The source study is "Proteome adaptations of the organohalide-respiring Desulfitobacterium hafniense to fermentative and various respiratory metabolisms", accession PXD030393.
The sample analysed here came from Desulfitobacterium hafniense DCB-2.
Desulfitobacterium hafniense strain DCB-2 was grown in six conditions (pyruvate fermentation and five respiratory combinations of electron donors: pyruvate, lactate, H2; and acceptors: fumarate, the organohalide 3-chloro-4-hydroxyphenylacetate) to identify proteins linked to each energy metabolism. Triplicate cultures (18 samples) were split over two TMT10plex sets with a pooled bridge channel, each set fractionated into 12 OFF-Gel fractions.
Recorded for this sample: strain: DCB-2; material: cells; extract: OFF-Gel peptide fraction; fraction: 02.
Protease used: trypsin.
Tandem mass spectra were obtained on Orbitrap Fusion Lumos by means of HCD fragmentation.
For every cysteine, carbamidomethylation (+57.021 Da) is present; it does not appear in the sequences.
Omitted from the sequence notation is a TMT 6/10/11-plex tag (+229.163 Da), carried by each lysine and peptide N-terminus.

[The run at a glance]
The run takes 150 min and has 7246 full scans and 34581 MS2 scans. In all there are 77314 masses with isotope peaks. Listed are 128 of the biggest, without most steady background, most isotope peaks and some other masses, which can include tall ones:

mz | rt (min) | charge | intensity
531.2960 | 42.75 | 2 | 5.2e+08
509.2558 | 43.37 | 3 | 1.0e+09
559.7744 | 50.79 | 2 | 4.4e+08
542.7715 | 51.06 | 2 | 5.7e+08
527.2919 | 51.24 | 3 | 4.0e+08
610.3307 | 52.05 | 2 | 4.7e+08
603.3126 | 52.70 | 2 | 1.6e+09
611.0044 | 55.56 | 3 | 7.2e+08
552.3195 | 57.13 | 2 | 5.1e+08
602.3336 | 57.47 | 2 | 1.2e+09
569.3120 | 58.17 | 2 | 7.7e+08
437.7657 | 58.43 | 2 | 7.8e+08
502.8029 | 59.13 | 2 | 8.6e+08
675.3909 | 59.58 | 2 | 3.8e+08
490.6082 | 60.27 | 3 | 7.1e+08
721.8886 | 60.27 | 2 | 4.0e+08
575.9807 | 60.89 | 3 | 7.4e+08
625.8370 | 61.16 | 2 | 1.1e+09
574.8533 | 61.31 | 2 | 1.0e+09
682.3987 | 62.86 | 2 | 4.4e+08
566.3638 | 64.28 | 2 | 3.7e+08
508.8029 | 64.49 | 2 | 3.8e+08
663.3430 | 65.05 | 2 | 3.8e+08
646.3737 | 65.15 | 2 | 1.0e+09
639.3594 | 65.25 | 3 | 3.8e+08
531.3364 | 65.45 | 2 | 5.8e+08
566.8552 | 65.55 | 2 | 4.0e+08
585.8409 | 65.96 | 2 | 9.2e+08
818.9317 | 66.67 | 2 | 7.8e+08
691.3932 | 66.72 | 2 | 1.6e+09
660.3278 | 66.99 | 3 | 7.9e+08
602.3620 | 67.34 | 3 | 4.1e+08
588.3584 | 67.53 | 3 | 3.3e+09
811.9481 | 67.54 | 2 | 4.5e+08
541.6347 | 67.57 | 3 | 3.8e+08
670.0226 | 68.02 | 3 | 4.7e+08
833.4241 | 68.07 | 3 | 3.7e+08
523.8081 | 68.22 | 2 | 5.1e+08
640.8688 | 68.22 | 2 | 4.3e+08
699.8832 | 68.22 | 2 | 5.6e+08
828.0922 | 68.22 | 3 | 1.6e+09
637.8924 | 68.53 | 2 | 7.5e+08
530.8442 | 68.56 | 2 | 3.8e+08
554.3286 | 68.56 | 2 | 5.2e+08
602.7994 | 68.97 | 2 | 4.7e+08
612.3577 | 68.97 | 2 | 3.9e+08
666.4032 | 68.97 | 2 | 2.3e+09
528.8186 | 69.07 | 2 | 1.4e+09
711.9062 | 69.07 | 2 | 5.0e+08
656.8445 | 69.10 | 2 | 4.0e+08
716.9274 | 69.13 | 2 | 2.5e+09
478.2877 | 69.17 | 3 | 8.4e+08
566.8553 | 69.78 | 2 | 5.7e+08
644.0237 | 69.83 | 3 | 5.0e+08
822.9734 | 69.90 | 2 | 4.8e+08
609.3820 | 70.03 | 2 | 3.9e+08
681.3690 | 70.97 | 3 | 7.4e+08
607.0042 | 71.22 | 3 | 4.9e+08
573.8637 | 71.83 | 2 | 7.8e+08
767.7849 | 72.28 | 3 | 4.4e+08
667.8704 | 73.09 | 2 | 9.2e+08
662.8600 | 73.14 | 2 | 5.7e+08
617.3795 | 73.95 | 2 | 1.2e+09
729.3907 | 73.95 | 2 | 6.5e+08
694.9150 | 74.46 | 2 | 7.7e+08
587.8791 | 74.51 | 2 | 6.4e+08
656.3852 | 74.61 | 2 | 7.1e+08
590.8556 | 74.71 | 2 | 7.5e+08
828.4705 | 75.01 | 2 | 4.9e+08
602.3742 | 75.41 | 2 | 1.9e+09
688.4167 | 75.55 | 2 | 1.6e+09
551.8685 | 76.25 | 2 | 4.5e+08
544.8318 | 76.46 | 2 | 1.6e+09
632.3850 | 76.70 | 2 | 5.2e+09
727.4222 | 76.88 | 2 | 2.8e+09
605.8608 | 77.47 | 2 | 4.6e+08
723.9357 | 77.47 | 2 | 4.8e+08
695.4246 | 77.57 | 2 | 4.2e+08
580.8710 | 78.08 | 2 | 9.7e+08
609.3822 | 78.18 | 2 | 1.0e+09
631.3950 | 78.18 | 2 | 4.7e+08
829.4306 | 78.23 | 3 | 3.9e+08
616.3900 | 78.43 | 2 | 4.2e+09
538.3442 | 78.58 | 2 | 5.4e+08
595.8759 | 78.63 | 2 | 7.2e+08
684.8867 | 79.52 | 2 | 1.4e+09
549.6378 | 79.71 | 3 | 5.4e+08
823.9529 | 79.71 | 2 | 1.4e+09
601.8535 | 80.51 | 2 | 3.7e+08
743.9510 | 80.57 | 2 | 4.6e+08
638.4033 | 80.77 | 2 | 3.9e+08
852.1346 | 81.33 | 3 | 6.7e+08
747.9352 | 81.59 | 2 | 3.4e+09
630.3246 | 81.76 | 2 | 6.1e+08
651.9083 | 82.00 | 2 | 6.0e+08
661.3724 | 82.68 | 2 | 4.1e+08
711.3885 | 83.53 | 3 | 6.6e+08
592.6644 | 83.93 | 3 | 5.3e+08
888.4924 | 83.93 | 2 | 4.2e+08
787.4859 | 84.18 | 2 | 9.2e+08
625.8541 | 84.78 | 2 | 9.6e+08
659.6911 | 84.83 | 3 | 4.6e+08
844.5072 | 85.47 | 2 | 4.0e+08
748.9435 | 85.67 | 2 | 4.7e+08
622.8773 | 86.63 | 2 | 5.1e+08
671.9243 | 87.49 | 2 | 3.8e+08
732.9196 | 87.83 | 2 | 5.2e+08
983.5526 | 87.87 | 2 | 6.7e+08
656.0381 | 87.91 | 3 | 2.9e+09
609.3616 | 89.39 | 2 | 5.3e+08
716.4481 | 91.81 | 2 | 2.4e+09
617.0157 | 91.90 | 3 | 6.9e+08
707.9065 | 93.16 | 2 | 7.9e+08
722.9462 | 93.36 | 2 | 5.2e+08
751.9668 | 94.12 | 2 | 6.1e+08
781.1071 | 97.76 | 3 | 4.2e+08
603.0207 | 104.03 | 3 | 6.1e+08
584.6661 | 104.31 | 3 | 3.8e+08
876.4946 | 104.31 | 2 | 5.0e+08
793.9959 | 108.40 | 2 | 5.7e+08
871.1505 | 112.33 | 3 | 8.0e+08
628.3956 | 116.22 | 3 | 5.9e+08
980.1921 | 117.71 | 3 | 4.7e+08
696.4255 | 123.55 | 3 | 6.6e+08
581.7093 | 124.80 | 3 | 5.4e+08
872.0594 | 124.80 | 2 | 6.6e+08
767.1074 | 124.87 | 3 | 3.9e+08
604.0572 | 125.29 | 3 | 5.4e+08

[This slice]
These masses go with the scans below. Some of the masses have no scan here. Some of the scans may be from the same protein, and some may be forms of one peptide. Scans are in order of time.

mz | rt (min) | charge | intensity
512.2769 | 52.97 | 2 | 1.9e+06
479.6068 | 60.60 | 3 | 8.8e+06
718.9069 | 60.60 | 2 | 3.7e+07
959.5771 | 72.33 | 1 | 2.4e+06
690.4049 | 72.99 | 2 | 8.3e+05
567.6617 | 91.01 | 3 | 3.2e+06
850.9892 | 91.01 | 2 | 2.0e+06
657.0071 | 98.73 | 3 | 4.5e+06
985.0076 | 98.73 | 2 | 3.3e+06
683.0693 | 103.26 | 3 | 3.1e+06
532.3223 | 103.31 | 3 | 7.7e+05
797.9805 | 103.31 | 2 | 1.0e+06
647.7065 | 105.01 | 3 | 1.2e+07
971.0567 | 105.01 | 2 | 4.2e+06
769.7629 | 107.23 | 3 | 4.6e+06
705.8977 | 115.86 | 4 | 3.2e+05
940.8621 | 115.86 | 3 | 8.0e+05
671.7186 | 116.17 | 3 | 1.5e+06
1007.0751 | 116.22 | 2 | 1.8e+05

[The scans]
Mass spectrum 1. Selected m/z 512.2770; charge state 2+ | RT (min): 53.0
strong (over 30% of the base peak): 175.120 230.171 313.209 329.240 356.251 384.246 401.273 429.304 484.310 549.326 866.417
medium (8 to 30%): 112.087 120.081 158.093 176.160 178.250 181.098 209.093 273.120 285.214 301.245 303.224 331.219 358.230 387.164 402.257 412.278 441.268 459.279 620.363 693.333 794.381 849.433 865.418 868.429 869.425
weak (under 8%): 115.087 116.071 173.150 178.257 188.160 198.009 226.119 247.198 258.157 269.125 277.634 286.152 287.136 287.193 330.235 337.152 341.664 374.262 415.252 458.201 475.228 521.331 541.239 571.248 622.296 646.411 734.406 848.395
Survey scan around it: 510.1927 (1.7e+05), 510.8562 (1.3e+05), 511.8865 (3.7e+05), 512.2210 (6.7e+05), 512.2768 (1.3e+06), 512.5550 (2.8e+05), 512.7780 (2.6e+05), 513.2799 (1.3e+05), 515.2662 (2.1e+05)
Peak annotations:
- 175.120: y1 +R
- 475.228: y4 +AND
- 622.296: y5 +F
- 693.333: y6 +A
- 331.219: b1 +T
- 402.257: b2 +A
- 549.326: b3 +F
- 620.363: b4 +A
- 734.406: b5 +N
- 849.433: b6 +D
- 158.093: y1-NH3
- 273.120: y2-NH3
- 387.164: y3-NH3
- 458.201: y4-NH3
- 384.246: b2-H2O
- 303.224: a1
- 374.262: a2
- 521.331: a3
- 112.087: immonium R-NH3
- 120.081: immonium F
- 230.171: whole tag
Top hit: TAFANDR
Confidence: 0.99

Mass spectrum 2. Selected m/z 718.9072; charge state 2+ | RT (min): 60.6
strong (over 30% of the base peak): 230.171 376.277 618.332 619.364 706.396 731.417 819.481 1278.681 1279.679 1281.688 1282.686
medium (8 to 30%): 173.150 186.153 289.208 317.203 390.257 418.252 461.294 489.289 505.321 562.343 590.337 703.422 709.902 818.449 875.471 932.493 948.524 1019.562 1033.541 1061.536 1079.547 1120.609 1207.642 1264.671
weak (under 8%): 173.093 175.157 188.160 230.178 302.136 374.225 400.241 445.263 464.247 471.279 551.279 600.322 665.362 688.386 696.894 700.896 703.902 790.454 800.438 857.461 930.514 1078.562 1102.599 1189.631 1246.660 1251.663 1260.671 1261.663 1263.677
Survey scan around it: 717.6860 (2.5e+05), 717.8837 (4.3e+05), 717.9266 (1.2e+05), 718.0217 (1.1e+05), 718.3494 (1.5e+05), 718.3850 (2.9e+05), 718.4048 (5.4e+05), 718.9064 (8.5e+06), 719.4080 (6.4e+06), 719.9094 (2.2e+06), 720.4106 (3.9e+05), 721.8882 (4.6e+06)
Peak annotations:
- 376.277: y1 +K
- 505.321: y2 +E
- 562.343: y3 +G
- 619.364: y4 +G
- 706.396: y5 +S
- 819.481: y6 +L
- 948.524: y7 +E
- 1019.562: y8 +A
- 1120.609: y9 +T
- 317.203: b1 +S
- 418.252: b2 +T
- 489.289: b3 +A
- 618.332: b4 +E
- 731.417: b5 +L
- 818.449: b6 +S
- 875.471: b7 +G
- 932.493: b8 +G
- 1061.536: b9 +E
- 688.386: y5-H2O
- 930.514: y7-H2O
- 1102.599: y9-H2O
- 400.241: b2-H2O
- 471.279: b3-H2O
- 600.322: b4-H2O
- 800.438: b6-H2O
- 857.461: b7-H2O
- 289.208: a1
- 390.257: a2
- 461.294: a3
- 590.337: a4
- 703.422: a5
- 790.454: a6
- 1033.541: a9
- 709.902: prec-H2O++
- 173.093: internal TA
- 302.136: internal TAE
- 230.171: whole tag
Top hit: STAELSGGEK
Confidence: 0.99

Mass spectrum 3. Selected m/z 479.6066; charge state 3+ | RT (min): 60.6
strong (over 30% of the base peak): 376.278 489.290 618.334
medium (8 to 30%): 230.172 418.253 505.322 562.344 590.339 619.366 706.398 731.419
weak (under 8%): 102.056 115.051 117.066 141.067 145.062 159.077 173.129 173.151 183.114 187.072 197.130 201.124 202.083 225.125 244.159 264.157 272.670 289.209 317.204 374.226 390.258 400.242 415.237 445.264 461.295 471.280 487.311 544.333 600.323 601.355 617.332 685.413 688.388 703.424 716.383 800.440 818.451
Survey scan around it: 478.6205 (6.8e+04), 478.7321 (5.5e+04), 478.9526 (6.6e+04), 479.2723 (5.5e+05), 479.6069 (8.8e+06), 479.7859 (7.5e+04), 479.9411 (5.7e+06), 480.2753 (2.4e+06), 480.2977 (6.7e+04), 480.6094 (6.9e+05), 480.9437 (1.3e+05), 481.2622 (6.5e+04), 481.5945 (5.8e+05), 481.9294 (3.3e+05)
The same neutral mass as scan 2, at another charge and at about the same time. Recurring here: that scan's b4, b5, b6, y1, y2, y3, y4 and y5.
Peak annotations:
- 376.278: y1 +K
- 505.322: y2 +E
- 562.344: y3 +G
- 619.366: y4 +G
- 706.398: y5 +S
- 317.204: b1 +S
- 418.253: b2 +T
- 489.290: b3 +A
- 618.334: b4 +E
- 731.419: b5 +L
- 818.451: b6 +S
- 487.311: y2-H2O
- 244.159: y2-H2O++
- 544.333: y3-H2O
- 272.670: y3-H2O++
- 601.355: y4-H2O
- 688.388: y5-H2O
- 400.242: b2-H2O
- 471.280: b3-H2O
- 600.323: b4-H2O
- 800.440: b6-H2O
- 289.209: a1
- 390.258: a2
- 461.295: a3
- 590.339: a4
- 703.424: a5
- 115.051: internal GG
- 117.066: internal SG-CO
- 145.062: internal SG
- 159.077: internal GE-CO
- 173.129: internal LS-CO
- 183.114: internal LS-H2O
- 187.072: internal GE
- 201.124: internal LS
- 202.083: internal SGG
- 102.056: immonium E
- 230.172: whole tag
Top hit: STAELSGGEK
Confidence: 0.99

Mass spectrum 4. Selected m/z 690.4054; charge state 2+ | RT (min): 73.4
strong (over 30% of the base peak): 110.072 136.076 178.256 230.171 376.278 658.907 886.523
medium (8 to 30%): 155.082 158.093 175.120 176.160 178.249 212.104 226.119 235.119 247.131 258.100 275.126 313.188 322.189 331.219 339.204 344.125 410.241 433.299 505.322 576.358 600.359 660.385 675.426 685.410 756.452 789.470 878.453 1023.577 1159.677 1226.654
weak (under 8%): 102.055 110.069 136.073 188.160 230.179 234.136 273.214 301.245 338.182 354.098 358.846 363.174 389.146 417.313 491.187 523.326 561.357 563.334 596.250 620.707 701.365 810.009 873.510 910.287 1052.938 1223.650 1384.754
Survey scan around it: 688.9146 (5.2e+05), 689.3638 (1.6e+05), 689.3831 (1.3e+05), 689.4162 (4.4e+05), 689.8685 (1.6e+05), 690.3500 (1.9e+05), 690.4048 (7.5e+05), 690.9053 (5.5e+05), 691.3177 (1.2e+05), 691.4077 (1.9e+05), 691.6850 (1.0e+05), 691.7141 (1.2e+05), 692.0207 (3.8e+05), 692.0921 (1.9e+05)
Peak annotations:
- 376.278: y1 +K
- 433.299: y2 +G
- 561.357: y3 +Q
- 789.470: y5 +LD
- 331.219: b1 +T
- 230.171: whole tag
Top hit: TIM(+15.99)LDQGK
Confidence: 0.90

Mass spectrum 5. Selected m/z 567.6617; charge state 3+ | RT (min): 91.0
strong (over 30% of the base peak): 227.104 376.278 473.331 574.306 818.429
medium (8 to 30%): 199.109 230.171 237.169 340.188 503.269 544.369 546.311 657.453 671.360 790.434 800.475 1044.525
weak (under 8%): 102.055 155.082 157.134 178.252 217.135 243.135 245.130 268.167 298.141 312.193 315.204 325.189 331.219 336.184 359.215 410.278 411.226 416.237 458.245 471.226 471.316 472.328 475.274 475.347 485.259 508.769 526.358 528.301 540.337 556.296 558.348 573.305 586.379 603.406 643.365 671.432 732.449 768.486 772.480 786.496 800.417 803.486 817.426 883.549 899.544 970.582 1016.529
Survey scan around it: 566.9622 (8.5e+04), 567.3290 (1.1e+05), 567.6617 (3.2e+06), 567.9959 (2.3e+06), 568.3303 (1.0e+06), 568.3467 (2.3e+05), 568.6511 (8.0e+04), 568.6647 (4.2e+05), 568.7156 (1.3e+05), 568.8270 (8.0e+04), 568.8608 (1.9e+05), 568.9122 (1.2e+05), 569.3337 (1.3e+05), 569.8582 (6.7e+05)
Peak annotations:
- 376.278: y1 +K
- 473.331: y2 +P
- 237.169: y2++
- 544.369: y3 +A
- 657.453: y4 +L
- 786.496: y5 +E
- 883.549: y6 +P
- 359.215: b1 +E
- 416.237: b2 +G
- 503.269: b3 +S
- 574.306: b4 +A
- 671.360: b5 +P
- 818.429: b6 +F
- 1044.525: b8 +PE
- 526.358: y3-H2O
- 768.486: y5-H2O
- 485.259: b3-H2O
- 556.296: b4-H2O
- 800.417: b6-H2O
- 331.219: a1
- 475.274: a3
- 546.311: a4
- 643.365: a5
- 790.434: a6
- 1016.529: a8
- 199.109: internal PE-CO
- 217.135: internal PF-CO
- 227.104: internal PE
- 243.135: internal EL
- 245.130: internal PF
- 340.188: internal PEL
- 411.226: internal PELA
- 471.226: internal PFPE
- 102.055: immonium E
- 230.171: whole tag
Top hit: EGSAPFPELAPK
Confidence: 0.99

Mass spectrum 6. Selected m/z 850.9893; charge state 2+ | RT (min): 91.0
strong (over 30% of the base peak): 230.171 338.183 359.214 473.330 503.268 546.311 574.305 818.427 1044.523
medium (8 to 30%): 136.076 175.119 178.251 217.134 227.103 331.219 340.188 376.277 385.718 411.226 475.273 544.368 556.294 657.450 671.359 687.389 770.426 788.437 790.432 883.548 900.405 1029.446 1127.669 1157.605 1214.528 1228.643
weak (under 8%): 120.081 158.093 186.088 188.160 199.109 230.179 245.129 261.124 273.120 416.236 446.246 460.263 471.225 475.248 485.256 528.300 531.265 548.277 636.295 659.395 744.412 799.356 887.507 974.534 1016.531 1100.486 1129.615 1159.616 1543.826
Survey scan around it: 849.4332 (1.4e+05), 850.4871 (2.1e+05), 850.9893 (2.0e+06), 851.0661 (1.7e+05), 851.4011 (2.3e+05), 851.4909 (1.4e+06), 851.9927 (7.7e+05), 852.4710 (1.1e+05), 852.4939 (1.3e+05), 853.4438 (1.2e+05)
Same neutral mass as scan 5, at another charge and at about the same time. Shared peaks include that scan's b5, b6, b8, y1, y2, y3, y4 and y6.
Peak annotations:
- 376.277: y1 +K
- 473.330: y2 +P
- 544.368: y3 +A
- 657.450: y4 +L
- 883.548: y6 +PE
- 1127.669: y8 +PF
- 359.214: b1 +E
- 416.236: b2 +G
- 503.268: b3 +S
- 574.305: b4 +A
- 671.359: b5 +P
- 818.427: b6 +F
- 1044.523: b8 +PE
- 1157.605: b9 +L
- 1228.643: b10 +A
- 485.256: b3-H2O
- 556.294: b4-H2O
- 331.219: a1
- 475.273: a3
- 546.311: a4
- 790.432: a6
- 1016.531: a8
- 1129.615: a9
- 199.109: internal PE-CO
- 217.134: internal PF-CO
- 227.103: internal PE
- 245.129: internal PF
- 340.188: internal PEL
- 411.226: internal PELA
- 471.225: internal PFPE
- 120.081: immonium F
- 230.171: whole tag
Top hit: EGSAPFPELAPK
Confidence: 0.99

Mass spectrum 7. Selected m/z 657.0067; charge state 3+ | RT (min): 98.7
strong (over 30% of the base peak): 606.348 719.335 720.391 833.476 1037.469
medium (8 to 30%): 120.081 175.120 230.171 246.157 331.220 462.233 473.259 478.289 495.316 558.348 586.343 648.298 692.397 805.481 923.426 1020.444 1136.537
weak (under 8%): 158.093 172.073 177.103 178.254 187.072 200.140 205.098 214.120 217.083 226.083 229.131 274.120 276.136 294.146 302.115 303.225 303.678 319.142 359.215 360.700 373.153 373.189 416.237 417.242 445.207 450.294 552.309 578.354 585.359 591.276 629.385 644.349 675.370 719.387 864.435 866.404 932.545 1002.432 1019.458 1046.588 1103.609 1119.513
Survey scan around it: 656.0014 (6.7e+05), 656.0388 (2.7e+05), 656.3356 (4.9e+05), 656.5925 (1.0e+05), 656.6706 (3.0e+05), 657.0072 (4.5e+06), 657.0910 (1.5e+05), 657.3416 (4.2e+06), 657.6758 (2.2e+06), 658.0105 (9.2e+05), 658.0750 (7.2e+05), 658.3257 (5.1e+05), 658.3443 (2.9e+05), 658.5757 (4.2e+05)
Peak annotations:
- 175.120: y1 +R
- 246.157: y2 +A
- 462.233: y4 +SQ(+0.98)
- 591.276: y5 +E
- 648.298: y6 +G
- 719.335: y7 +A
- 866.404: y8 +F
- 923.426: y9 +G
- 1037.469: y10 +N
- 1136.537: y11 +V
- 331.220: b1 +T
- 478.289: b2 +F
- 606.348: b3 +Q
- 720.391: b4 +N
- 833.476: b5 +L
- 932.545: b6 +V
- 1046.588: b7 +N
- 1103.609: b8 +G
- 158.093: y1-NH3
- 229.131: y2-NH3
- 445.207: y4-NH3
- 1019.458: y10-H2O
- 1020.444: y10-NH3
- 1119.513: y11-NH3
- 303.225: a1
- 450.294: a2
- 578.354: a3
- 692.397: a4
- 805.481: a5
- 172.073: internal NG
- 177.103: internal GF-CO
- 187.072: internal GE
- 205.098: internal GF
- 214.120: internal VN
- 217.083: internal ES
- 276.136: internal FQ
- 319.142: internal NGF
- 120.081: immonium F
- 230.171: whole tag
Top hit: TFQNLVNGFAGESQ(+0.98)AR
Confidence: 0.98

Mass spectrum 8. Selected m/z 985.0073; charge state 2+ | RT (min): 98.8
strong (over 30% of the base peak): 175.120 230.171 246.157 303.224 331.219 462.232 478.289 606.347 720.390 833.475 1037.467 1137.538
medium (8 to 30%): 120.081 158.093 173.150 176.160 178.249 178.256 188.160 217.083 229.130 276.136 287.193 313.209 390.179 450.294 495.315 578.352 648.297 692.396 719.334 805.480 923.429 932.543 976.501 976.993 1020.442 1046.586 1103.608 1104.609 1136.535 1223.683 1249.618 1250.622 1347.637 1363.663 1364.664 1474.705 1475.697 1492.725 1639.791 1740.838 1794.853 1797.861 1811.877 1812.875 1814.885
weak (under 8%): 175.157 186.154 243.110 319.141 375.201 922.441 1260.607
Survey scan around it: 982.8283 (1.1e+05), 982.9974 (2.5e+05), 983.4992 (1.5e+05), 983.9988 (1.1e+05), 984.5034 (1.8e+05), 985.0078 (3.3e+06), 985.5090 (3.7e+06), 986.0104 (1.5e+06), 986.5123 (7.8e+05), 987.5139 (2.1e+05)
Same neutral mass as scan 7, in a different charge state and at about the same time. Recurring here: scan 7's y1, y2, y4, y6, y7, y9, y10 and y11.
Peak annotations:
- 175.120: y1 +R
- 246.157: y2 +A
- 375.201: y3 +Q(+0.98)
- 462.232: y4 +S
- 648.297: y6 +GE
- 719.334: y7 +A
- 923.429: y9 +GF
- 1037.467: y10 +N
- 1136.535: y11 +V
- 1249.618: y12 +L
- 1363.663: y13 +N
- 331.219: b1 +T
- 478.289: b2 +F
- 606.347: b3 +Q
- 720.390: b4 +N
- 833.475: b5 +L
- 932.543: b6 +V
- 1046.586: b7 +N
- 1103.608: b8 +G
- 158.093: y1-NH3
- 229.130: y2-NH3
- 1020.442: y10-NH3
- 1474.705: y14-NH3
- 303.224: a1
- 450.294: a2
- 578.352: a3
- 692.396: a4
- 805.480: a5
- 976.501: prec-NH3++
- 217.083: internal ES
- 243.110: internal QN
- 276.136: internal FQ
- 319.141: internal NGF
- 390.179: internal FQN
- 120.081: immonium F
- 230.171: whole tag
- 1104.609: b8 M+1
- 1475.697: y14-NH3 M+1
Top hit: TFQNLVNGFAGESQ(+0.98)AR
Confidence: 0.99

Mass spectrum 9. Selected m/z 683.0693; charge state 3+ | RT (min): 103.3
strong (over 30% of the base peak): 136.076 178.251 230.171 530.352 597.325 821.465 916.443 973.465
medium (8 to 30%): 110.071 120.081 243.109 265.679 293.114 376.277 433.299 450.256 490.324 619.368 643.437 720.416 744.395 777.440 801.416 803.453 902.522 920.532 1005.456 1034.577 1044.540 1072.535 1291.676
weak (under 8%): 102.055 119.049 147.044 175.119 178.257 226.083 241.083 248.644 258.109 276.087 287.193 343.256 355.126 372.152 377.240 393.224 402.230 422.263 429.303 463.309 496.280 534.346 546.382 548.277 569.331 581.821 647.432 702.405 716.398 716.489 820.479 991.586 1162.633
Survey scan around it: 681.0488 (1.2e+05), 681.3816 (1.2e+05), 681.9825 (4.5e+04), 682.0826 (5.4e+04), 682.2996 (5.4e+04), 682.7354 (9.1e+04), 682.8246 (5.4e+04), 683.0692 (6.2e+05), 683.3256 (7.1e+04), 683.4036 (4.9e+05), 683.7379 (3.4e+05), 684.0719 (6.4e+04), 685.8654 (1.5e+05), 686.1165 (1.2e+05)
Peak annotations:
- 376.277: y1 +K
- 433.299: y2 +G
- 530.352: y3 +P
- 265.679: y3++
- 643.437: y4 +I
- 377.240: b1 +F
- 490.324: b2 +L
- 619.368: b3 +E
- 720.416: b4 +T
- 821.465: b5 +T
- 920.532: b6 +V
- 1034.577: b7 +N
- 1162.633: b8 +Q
- 1291.676: b9 +E
- 702.405: b4-H2O
- 803.453: b5-H2O
- 902.522: b6-H2O
- 372.152: internal NQE
- 102.055: immonium E
- 120.081: immonium F
- 230.171: whole tag
Top hit: FLETTVNQEIIPGK
Confidence: 0.99

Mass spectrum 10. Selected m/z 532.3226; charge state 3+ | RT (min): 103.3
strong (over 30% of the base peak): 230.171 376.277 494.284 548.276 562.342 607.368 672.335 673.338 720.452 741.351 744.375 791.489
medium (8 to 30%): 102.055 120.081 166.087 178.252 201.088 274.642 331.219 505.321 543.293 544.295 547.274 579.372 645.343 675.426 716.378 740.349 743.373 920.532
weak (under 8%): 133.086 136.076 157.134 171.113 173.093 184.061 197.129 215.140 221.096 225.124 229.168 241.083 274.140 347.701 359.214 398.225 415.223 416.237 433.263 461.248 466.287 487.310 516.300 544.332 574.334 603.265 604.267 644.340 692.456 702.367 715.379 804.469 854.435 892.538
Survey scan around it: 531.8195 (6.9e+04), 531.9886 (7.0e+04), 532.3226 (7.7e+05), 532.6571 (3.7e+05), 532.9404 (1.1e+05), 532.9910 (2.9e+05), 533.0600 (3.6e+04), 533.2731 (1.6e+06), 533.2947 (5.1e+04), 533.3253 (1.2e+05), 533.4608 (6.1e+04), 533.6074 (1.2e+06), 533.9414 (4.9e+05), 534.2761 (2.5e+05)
Peak annotations:
- 376.277: y1 +K
- 505.321: y2 +E
- 562.342: y3 +G
- 675.426: y4 +L
- 804.469: y5 +E
- 331.219: b1 +T
- 494.284: b2 +Y
- 607.368: b3 +L
- 720.452: b4 +L
- 791.489: b5 +A
- 920.532: b6 +E
- 487.310: y2-H2O
- 544.332: y3-H2O
- 466.287: a2
- 579.372: a3
- 692.456: a4
- 892.538: a6
- 171.113: internal LG
- 173.093: internal AE-CO
- 201.088: internal AE
- 102.055: immonium E
- 136.076: immonium Y
- 230.171: whole tag
Top hit: TYLLAELGEK
Confidence: 0.99

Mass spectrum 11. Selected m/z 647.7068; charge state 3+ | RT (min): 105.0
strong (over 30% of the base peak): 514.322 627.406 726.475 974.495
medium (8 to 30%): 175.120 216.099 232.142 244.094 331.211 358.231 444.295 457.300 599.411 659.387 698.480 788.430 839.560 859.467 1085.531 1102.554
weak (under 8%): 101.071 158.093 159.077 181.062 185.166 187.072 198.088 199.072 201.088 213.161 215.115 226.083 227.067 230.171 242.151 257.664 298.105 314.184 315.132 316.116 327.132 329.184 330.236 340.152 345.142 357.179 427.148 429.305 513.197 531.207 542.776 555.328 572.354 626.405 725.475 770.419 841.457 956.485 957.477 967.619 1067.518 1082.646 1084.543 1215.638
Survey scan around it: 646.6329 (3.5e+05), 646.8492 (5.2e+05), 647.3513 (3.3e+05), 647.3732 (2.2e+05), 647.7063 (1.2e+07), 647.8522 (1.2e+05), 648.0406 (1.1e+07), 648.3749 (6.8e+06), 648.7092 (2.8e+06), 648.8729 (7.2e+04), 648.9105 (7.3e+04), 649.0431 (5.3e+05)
Peak annotations:
- 175.120: y1 +R
- 232.142: y2 +G
- 331.211: y3 +V
- 444.295: y4 +I
- 572.354: y5 +Q
- 659.387: y6 +S
- 788.430: y7 +E
- 859.467: y8 +A
- 974.495: y9 +D
- 1102.554: y10 +Q
- 1215.638: y11 +L
- 358.231: b1 +Q
- 457.300: b2 +V
- 514.322: b3 +G
- 627.406: b4 +L
- 726.475: b5 +V
- 839.560: b6 +L
- 967.619: b7 +Q
- 1082.646: b8 +D
- 158.093: y1-NH3
- 215.115: y2-NH3
- 314.184: y3-NH3
- 555.328: y5-NH3
- 770.419: y7-H2O
- 841.457: y8-H2O
- 956.485: y9-H2O
- 957.477: y9-NH3
- 1084.543: y10-H2O
- 1085.531: y10-NH3
- 542.776: y10-H2O++
- 330.236: a1
- 429.305: a2
- 599.411: a4
- 698.480: a5
- 159.077: internal DA-CO
- 185.166: internal LV-CO
- 187.072: internal DA
- 198.088: internal SQ-H2O
- 201.088: internal AE
- 213.161: internal LV
- 216.099: internal SQ
- 242.151: internal LQ
- 244.094: internal QD
- 298.105: internal DAE-H2O
- 315.132: internal QDA
- 316.116: internal DAE
- 327.132: internal ESQ-H2O
- 329.184: internal SQI
- 345.142: internal ESQ
- 357.179: internal LQD
- 101.071: immonium Q
- 230.171: whole tag
Top hit: QVGLVLQDAESQIVGR
Confidence: 0.99

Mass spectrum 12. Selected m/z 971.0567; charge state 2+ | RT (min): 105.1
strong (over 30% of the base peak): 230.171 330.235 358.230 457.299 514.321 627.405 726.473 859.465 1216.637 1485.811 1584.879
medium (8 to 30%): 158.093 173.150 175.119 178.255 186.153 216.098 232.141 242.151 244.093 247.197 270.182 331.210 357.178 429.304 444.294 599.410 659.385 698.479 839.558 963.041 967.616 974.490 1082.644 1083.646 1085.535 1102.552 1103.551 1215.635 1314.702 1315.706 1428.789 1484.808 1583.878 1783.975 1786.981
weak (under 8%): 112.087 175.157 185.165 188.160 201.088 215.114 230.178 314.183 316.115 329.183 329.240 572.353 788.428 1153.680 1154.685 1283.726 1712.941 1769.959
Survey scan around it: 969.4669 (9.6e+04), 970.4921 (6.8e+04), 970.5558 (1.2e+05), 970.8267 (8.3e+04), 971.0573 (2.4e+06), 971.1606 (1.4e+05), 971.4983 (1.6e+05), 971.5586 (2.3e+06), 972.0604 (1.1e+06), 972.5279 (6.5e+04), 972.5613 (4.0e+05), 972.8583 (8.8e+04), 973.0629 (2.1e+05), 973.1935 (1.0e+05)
The same neutral mass as scan 11, in a different charge state and at about the same time. Shared peaks include scan 11's y4, y5, y6, y7, y8, y9, y10 and y11.
Peak annotations:
- 175.119: y1 +R
- 232.141: y2 +G
- 331.210: y3 +V
- 444.294: y4 +I
- 572.353: y5 +Q
- 659.385: y6 +S
- 788.428: y7 +E
- 859.465: y8 +A
- 974.490: y9 +D
- 1102.552: y10 +Q
- 1215.635: y11 +L
- 1314.702: y12 +V
- 1484.808: y14 +GL
- 1583.878: y15 +V
- 358.230: b1 +Q
- 457.299: b2 +V
- 514.321: b3 +G
- 627.405: b4 +L
- 726.473: b5 +V
- 839.558: b6 +L
- 967.616: b7 +Q
- 1082.644: b8 +D
- 1153.680: b9 +A
- 158.093: y1-NH3
- 215.114: y2-NH3
- 314.183: y3-NH3
- 1085.535: y10-NH3
- 330.235: a1
- 429.304: a2
- 599.410: a4
- 698.479: a5
- 201.088: internal AE
- 216.098: internal SQ
- 242.151: internal LQ
- 244.093: internal QD
- 270.182: internal VGL
- 316.115: internal DAE
- 329.183: internal SQI
- 357.178: internal LQD
- 112.087: immonium R-NH3
- 230.171: whole tag
- 1083.646: b8 M+1
- 1154.685: b9 M+1
Top hit: QVGLVLQDAESQIVGR
Confidence: 0.99

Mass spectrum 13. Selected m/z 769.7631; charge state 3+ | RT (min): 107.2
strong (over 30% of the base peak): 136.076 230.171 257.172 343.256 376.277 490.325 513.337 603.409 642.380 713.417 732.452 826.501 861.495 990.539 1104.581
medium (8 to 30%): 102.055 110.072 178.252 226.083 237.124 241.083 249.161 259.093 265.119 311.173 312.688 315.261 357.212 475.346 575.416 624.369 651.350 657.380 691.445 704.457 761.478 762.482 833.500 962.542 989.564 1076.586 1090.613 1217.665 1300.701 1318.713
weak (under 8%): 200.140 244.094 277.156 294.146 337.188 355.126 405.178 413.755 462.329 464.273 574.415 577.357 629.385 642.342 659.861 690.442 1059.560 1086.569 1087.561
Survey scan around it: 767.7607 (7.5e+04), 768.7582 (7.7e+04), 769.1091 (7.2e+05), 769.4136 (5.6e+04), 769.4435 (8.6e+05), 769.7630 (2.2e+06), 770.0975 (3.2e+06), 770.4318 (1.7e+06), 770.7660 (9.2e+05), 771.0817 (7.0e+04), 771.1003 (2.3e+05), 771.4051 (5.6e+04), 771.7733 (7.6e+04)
Peak annotations:
- 376.277: y1 +K
- 513.337: y2 +H
- 257.172: y2++
- 642.380: y3 +E
- 713.417: y4 +A
- 357.212: y4++
- 826.501: y5 +L
- 413.755: y5++
- 989.564: y6 +Y
- 1090.613: y7 +T
- 343.256: b1 +I
- 490.325: b2 +F
- 603.409: b3 +L
- 732.452: b4 +E
- 861.495: b5 +E
- 990.539: b6 +E
- 1104.581: b7 +N
- 1217.665: b8 +I
- 1318.713: b9 +T
- 624.369: y3-H2O
- 312.688: y3-H2O++
- 1086.569: b7-H2O
- 1087.561: b7-NH3
- 1300.701: b9-H2O
- 315.261: a1
- 462.329: a2
- 575.416: a3
- 704.457: a4
- 833.500: a5
- 962.542: a6
- 1076.586: a7
- 226.083: internal EN-H2O
- 237.124: internal TY-CO
- 241.083: internal EE-H2O
- 244.094: internal EN
- 249.161: internal YL-CO
- 259.093: internal EE
- 265.119: internal TY
- 277.156: internal YL
- 102.055: immonium E
- 110.072: immonium H
- 136.076: immonium Y
- 230.171: whole tag
Top hit: IFLEEENITYLAEHK
Confidence: 0.99

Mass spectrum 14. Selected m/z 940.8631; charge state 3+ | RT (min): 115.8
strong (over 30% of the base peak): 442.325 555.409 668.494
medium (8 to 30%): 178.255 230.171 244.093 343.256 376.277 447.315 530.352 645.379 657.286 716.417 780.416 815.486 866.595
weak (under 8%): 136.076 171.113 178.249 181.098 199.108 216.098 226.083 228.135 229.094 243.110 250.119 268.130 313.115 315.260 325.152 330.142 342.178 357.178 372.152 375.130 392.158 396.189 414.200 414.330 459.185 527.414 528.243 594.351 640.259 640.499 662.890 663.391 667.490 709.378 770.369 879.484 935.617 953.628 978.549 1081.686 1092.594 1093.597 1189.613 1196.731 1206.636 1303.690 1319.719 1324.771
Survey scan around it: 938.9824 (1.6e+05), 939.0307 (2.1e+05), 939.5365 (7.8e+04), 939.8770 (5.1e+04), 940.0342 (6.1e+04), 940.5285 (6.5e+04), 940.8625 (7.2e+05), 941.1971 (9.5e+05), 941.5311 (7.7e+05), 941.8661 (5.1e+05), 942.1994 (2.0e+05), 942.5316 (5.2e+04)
Peak annotations:
- 376.277: y1 +K
- 447.315: y2 +A
- 594.351: y3 +M(+15.99)
- 709.378: y4 +D
- 780.416: y5 +A
- 879.484: y6 +V
- 343.256: b1 +L
- 442.325: b2 +V
- 555.409: b3 +L
- 668.494: b4 +I
- 866.595: b6 +PT
- 953.628: b7 +S
- 1081.686: b8 +Q
- 1324.771: b10 +NE
- 530.352: y3-CH4SO
- 645.379: y4-CH4SO
- 716.417: y5-CH4SO
- 815.486: y6-CH4SO
- 978.549: y7-CH4SO
- 1092.594: y8-CH4SO
- 1206.636: y9-CH4SO
- 1319.719: y10-CH4SO
- 935.617: b7-H2O
- 315.260: a1
- 414.330: a2
- 527.414: a3
- 640.499: a4
- 171.113: internal VA
- 181.098: internal PT-H2O
- 199.108: internal PT
- 216.098: internal SQ
- 226.083: internal NE-H2O
- 228.135: internal LN
- 229.094: internal NN
- 243.110: internal QN
- 244.093: internal NE
- 330.142: internal SQN
- 342.178: internal LNN
- 357.178: internal NEI
- 372.152: internal QNE
- 392.158: internal NNY
- 414.200: internal PTSQ
- 459.185: internal SQNE
- 528.243: internal PTSQN
- 657.286: internal PTSQNE
- 136.076: immonium Y
- 230.171: whole tag
- 1093.597: y8-CH4SO M+1
Top hit: LVLIPTSQNEILNNYVADM(+15.99)AK
Confidence: 0.99

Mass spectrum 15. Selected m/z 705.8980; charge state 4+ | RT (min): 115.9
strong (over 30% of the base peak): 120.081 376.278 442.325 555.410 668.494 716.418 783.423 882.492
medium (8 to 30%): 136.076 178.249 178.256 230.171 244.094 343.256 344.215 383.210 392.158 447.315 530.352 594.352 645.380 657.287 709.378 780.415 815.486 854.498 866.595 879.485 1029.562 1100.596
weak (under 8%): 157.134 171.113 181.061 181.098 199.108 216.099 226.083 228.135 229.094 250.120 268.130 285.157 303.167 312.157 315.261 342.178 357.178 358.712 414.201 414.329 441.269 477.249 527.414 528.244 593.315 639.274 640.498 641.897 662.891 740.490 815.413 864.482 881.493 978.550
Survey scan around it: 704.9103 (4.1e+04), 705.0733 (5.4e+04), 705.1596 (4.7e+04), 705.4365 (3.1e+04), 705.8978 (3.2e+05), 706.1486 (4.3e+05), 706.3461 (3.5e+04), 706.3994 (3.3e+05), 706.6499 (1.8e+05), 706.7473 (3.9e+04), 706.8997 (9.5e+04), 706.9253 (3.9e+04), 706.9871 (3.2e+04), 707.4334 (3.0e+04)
Same neutral mass as scan 14, in a different charge state and at about the same time. Shared peaks include that scan's b4, b6, y1, y2, y3, y4, y5 and y6.
Peak annotations:
- 376.278: y1 +K
- 447.315: y2 +A
- 594.352: y3 +M(+15.99)
- 709.378: y4 +D
- 780.415: y5 +A
- 879.485: y6 +V
- 343.256: b1 +L
- 442.325: b2 +V
- 555.410: b3 +L
- 668.494: b4 +I
- 866.595: b6 +PT
- 530.352: y3-CH4SO
- 645.380: y4-CH4SO
- 716.418: y5-CH4SO
- 815.486: y6-CH4SO
- 978.550: y7-CH4SO
- 315.261: a1
- 414.329: a2
- 527.414: a3
- 640.498: a4
- 171.113: internal VA
- 181.098: internal PT-H2O
- 199.108: internal PT
- 216.099: internal SQ
- 226.083: internal NE-H2O
- 228.135: internal LN
- 229.094: internal NN
- 244.094: internal NE
- 342.178: internal LNN
- 357.178: internal NEI
- 392.158: internal NNY
- 414.201: internal PTSQ
- 528.244: internal PTSQN
- 657.287: internal PTSQNE
- 136.076: immonium Y
- 230.171: whole tag
Top hit: LVLIPTSQNEILNNYVADM(+15.99)AK
Confidence: 0.99

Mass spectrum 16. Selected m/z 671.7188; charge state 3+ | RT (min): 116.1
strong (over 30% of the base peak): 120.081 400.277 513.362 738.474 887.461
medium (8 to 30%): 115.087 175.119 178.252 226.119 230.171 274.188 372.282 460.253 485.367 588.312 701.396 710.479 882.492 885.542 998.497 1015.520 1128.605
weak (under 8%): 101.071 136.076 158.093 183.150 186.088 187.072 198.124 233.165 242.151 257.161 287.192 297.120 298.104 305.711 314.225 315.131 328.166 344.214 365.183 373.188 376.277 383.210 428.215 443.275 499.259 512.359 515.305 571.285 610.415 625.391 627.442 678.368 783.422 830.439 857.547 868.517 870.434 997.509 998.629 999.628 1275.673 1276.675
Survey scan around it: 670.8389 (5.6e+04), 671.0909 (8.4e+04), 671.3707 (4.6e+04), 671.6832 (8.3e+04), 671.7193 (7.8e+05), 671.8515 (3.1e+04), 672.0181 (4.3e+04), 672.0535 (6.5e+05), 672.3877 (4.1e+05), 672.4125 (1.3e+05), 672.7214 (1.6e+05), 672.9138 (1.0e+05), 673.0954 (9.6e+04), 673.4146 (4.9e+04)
Peak annotations:
- 175.119: y1 +R
- 274.188: y2 +V
- 460.253: y4 +GE
- 588.312: y5 +Q
- 701.396: y6 +L
- 830.439: y7 +E
- 887.461: y8 +G
- 1015.520: y9 +Q
- 1128.605: y10 +L
- 1275.673: y11 +F
- 287.192: b1 +G
- 400.277: b2 +L
- 513.362: b3 +I
- 610.415: b4 +P
- 738.474: b5 +Q
- 885.542: b6 +F
- 998.629: b7 +L
- 158.093: y1-NH3
- 257.161: y2-NH3
- 571.285: y5-NH3
- 870.434: y8-NH3
- 997.509: y9-H2O
- 998.497: y9-NH3
- 499.259: y9-H2O++
- 868.517: b6-NH3
- 372.282: a2
- 485.367: a3
- 710.479: a5
- 857.547: a6
- 186.088: internal QG
- 187.072: internal GE
- 198.124: internal PQ-CO
- 226.119: internal PQ
- 242.151: internal LQ
- 297.120: internal QGE-H2O
- 315.131: internal QGE
- 373.188: internal PQF
- 428.215: internal LQGE
- 101.071: immonium Q
- 120.081: immonium F
- 230.171: whole tag
- 999.628: b7 M+1
- 1276.675: y11 M+1
Top hit: GLIPQFLQGELQGEVR
Confidence: 0.99

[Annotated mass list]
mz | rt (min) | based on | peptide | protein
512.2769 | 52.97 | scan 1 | TAFANDR | ABC transporter related (B8FR70)
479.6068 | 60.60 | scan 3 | STAELSGGEK | ABC transporter related (B8FSB6)
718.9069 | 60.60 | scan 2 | STAELSGGEK | ABC transporter related (B8FSB6)
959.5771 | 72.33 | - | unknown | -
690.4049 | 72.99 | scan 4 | TIM(+15.99)LDQGK | ABC transporter related (B8FR70)
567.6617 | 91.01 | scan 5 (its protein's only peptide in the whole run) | EGSAPFPELAPK | Methylated-DNA--protein-cysteine methyltransferase (B8FS01) (rests on one peptide)
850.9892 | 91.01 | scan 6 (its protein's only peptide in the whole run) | EGSAPFPELAPK | Methylated-DNA--protein-cysteine methyltransferase (B8FS01) (rests on one peptide)
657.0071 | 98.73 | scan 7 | TFQNLVNGFAGESQ(+0.98)AR | Rubrerythrin (B8G1S6)
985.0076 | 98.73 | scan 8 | TFQNLVNGFAGESQ(+0.98)AR | Rubrerythrin (B8G1S6)
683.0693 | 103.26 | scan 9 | FLETTVNQEIIPGK | Putative ATPase (B8FZB1)
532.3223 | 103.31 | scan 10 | TYLLAELGEK | Putative ATPase (B8FZB1)
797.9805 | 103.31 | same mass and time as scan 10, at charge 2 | TYLLAELGEK | Putative ATPase (B8FZB1)
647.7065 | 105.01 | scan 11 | QVGLVLQDAESQIVGR | ABC transporter related (B8FSB6)
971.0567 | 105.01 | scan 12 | QVGLVLQDAESQIVGR | ABC transporter related (B8FSB6)
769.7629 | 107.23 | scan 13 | IFLEEENITYLAEHK | ABC transporter related (B8FR70)
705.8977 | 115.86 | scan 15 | LVLIPTSQNEILNNYVADM(+15.99)AK | Putative ATPase (B8FZB1)
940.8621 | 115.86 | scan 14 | LVLIPTSQNEILNNYVADM(+15.99)AK | Putative ATPase (B8FZB1)
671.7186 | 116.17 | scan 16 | GLIPQFLQGELQGEVR | ABC transporter related (B8FSB6)
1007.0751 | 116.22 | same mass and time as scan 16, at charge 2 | GLIPQFLQGELQGEVR | ABC transporter related (B8FSB6)

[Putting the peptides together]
- Scans 1, 4 and 13: 3 peptides of ABC transporter related (Dhaf_1945, B8FR70). These scans cover residues 63-77, 219-226 and 254-260 of its 264 residues.
- Scans 2, 3, 11, 12 and 16: 3 peptides of ABC transporter related (Dhaf_3888, B8FSB6). These scans cover residues 54-69, 86-101 and 141-150 of its 593 residues.
- Scans 9, 10, 14 and 15: 3 peptides of Putative ATPase (Dhaf_0125, B8FZB1). These scans cover residues 36-45, 77-90 and 213-233 of its 433 residues.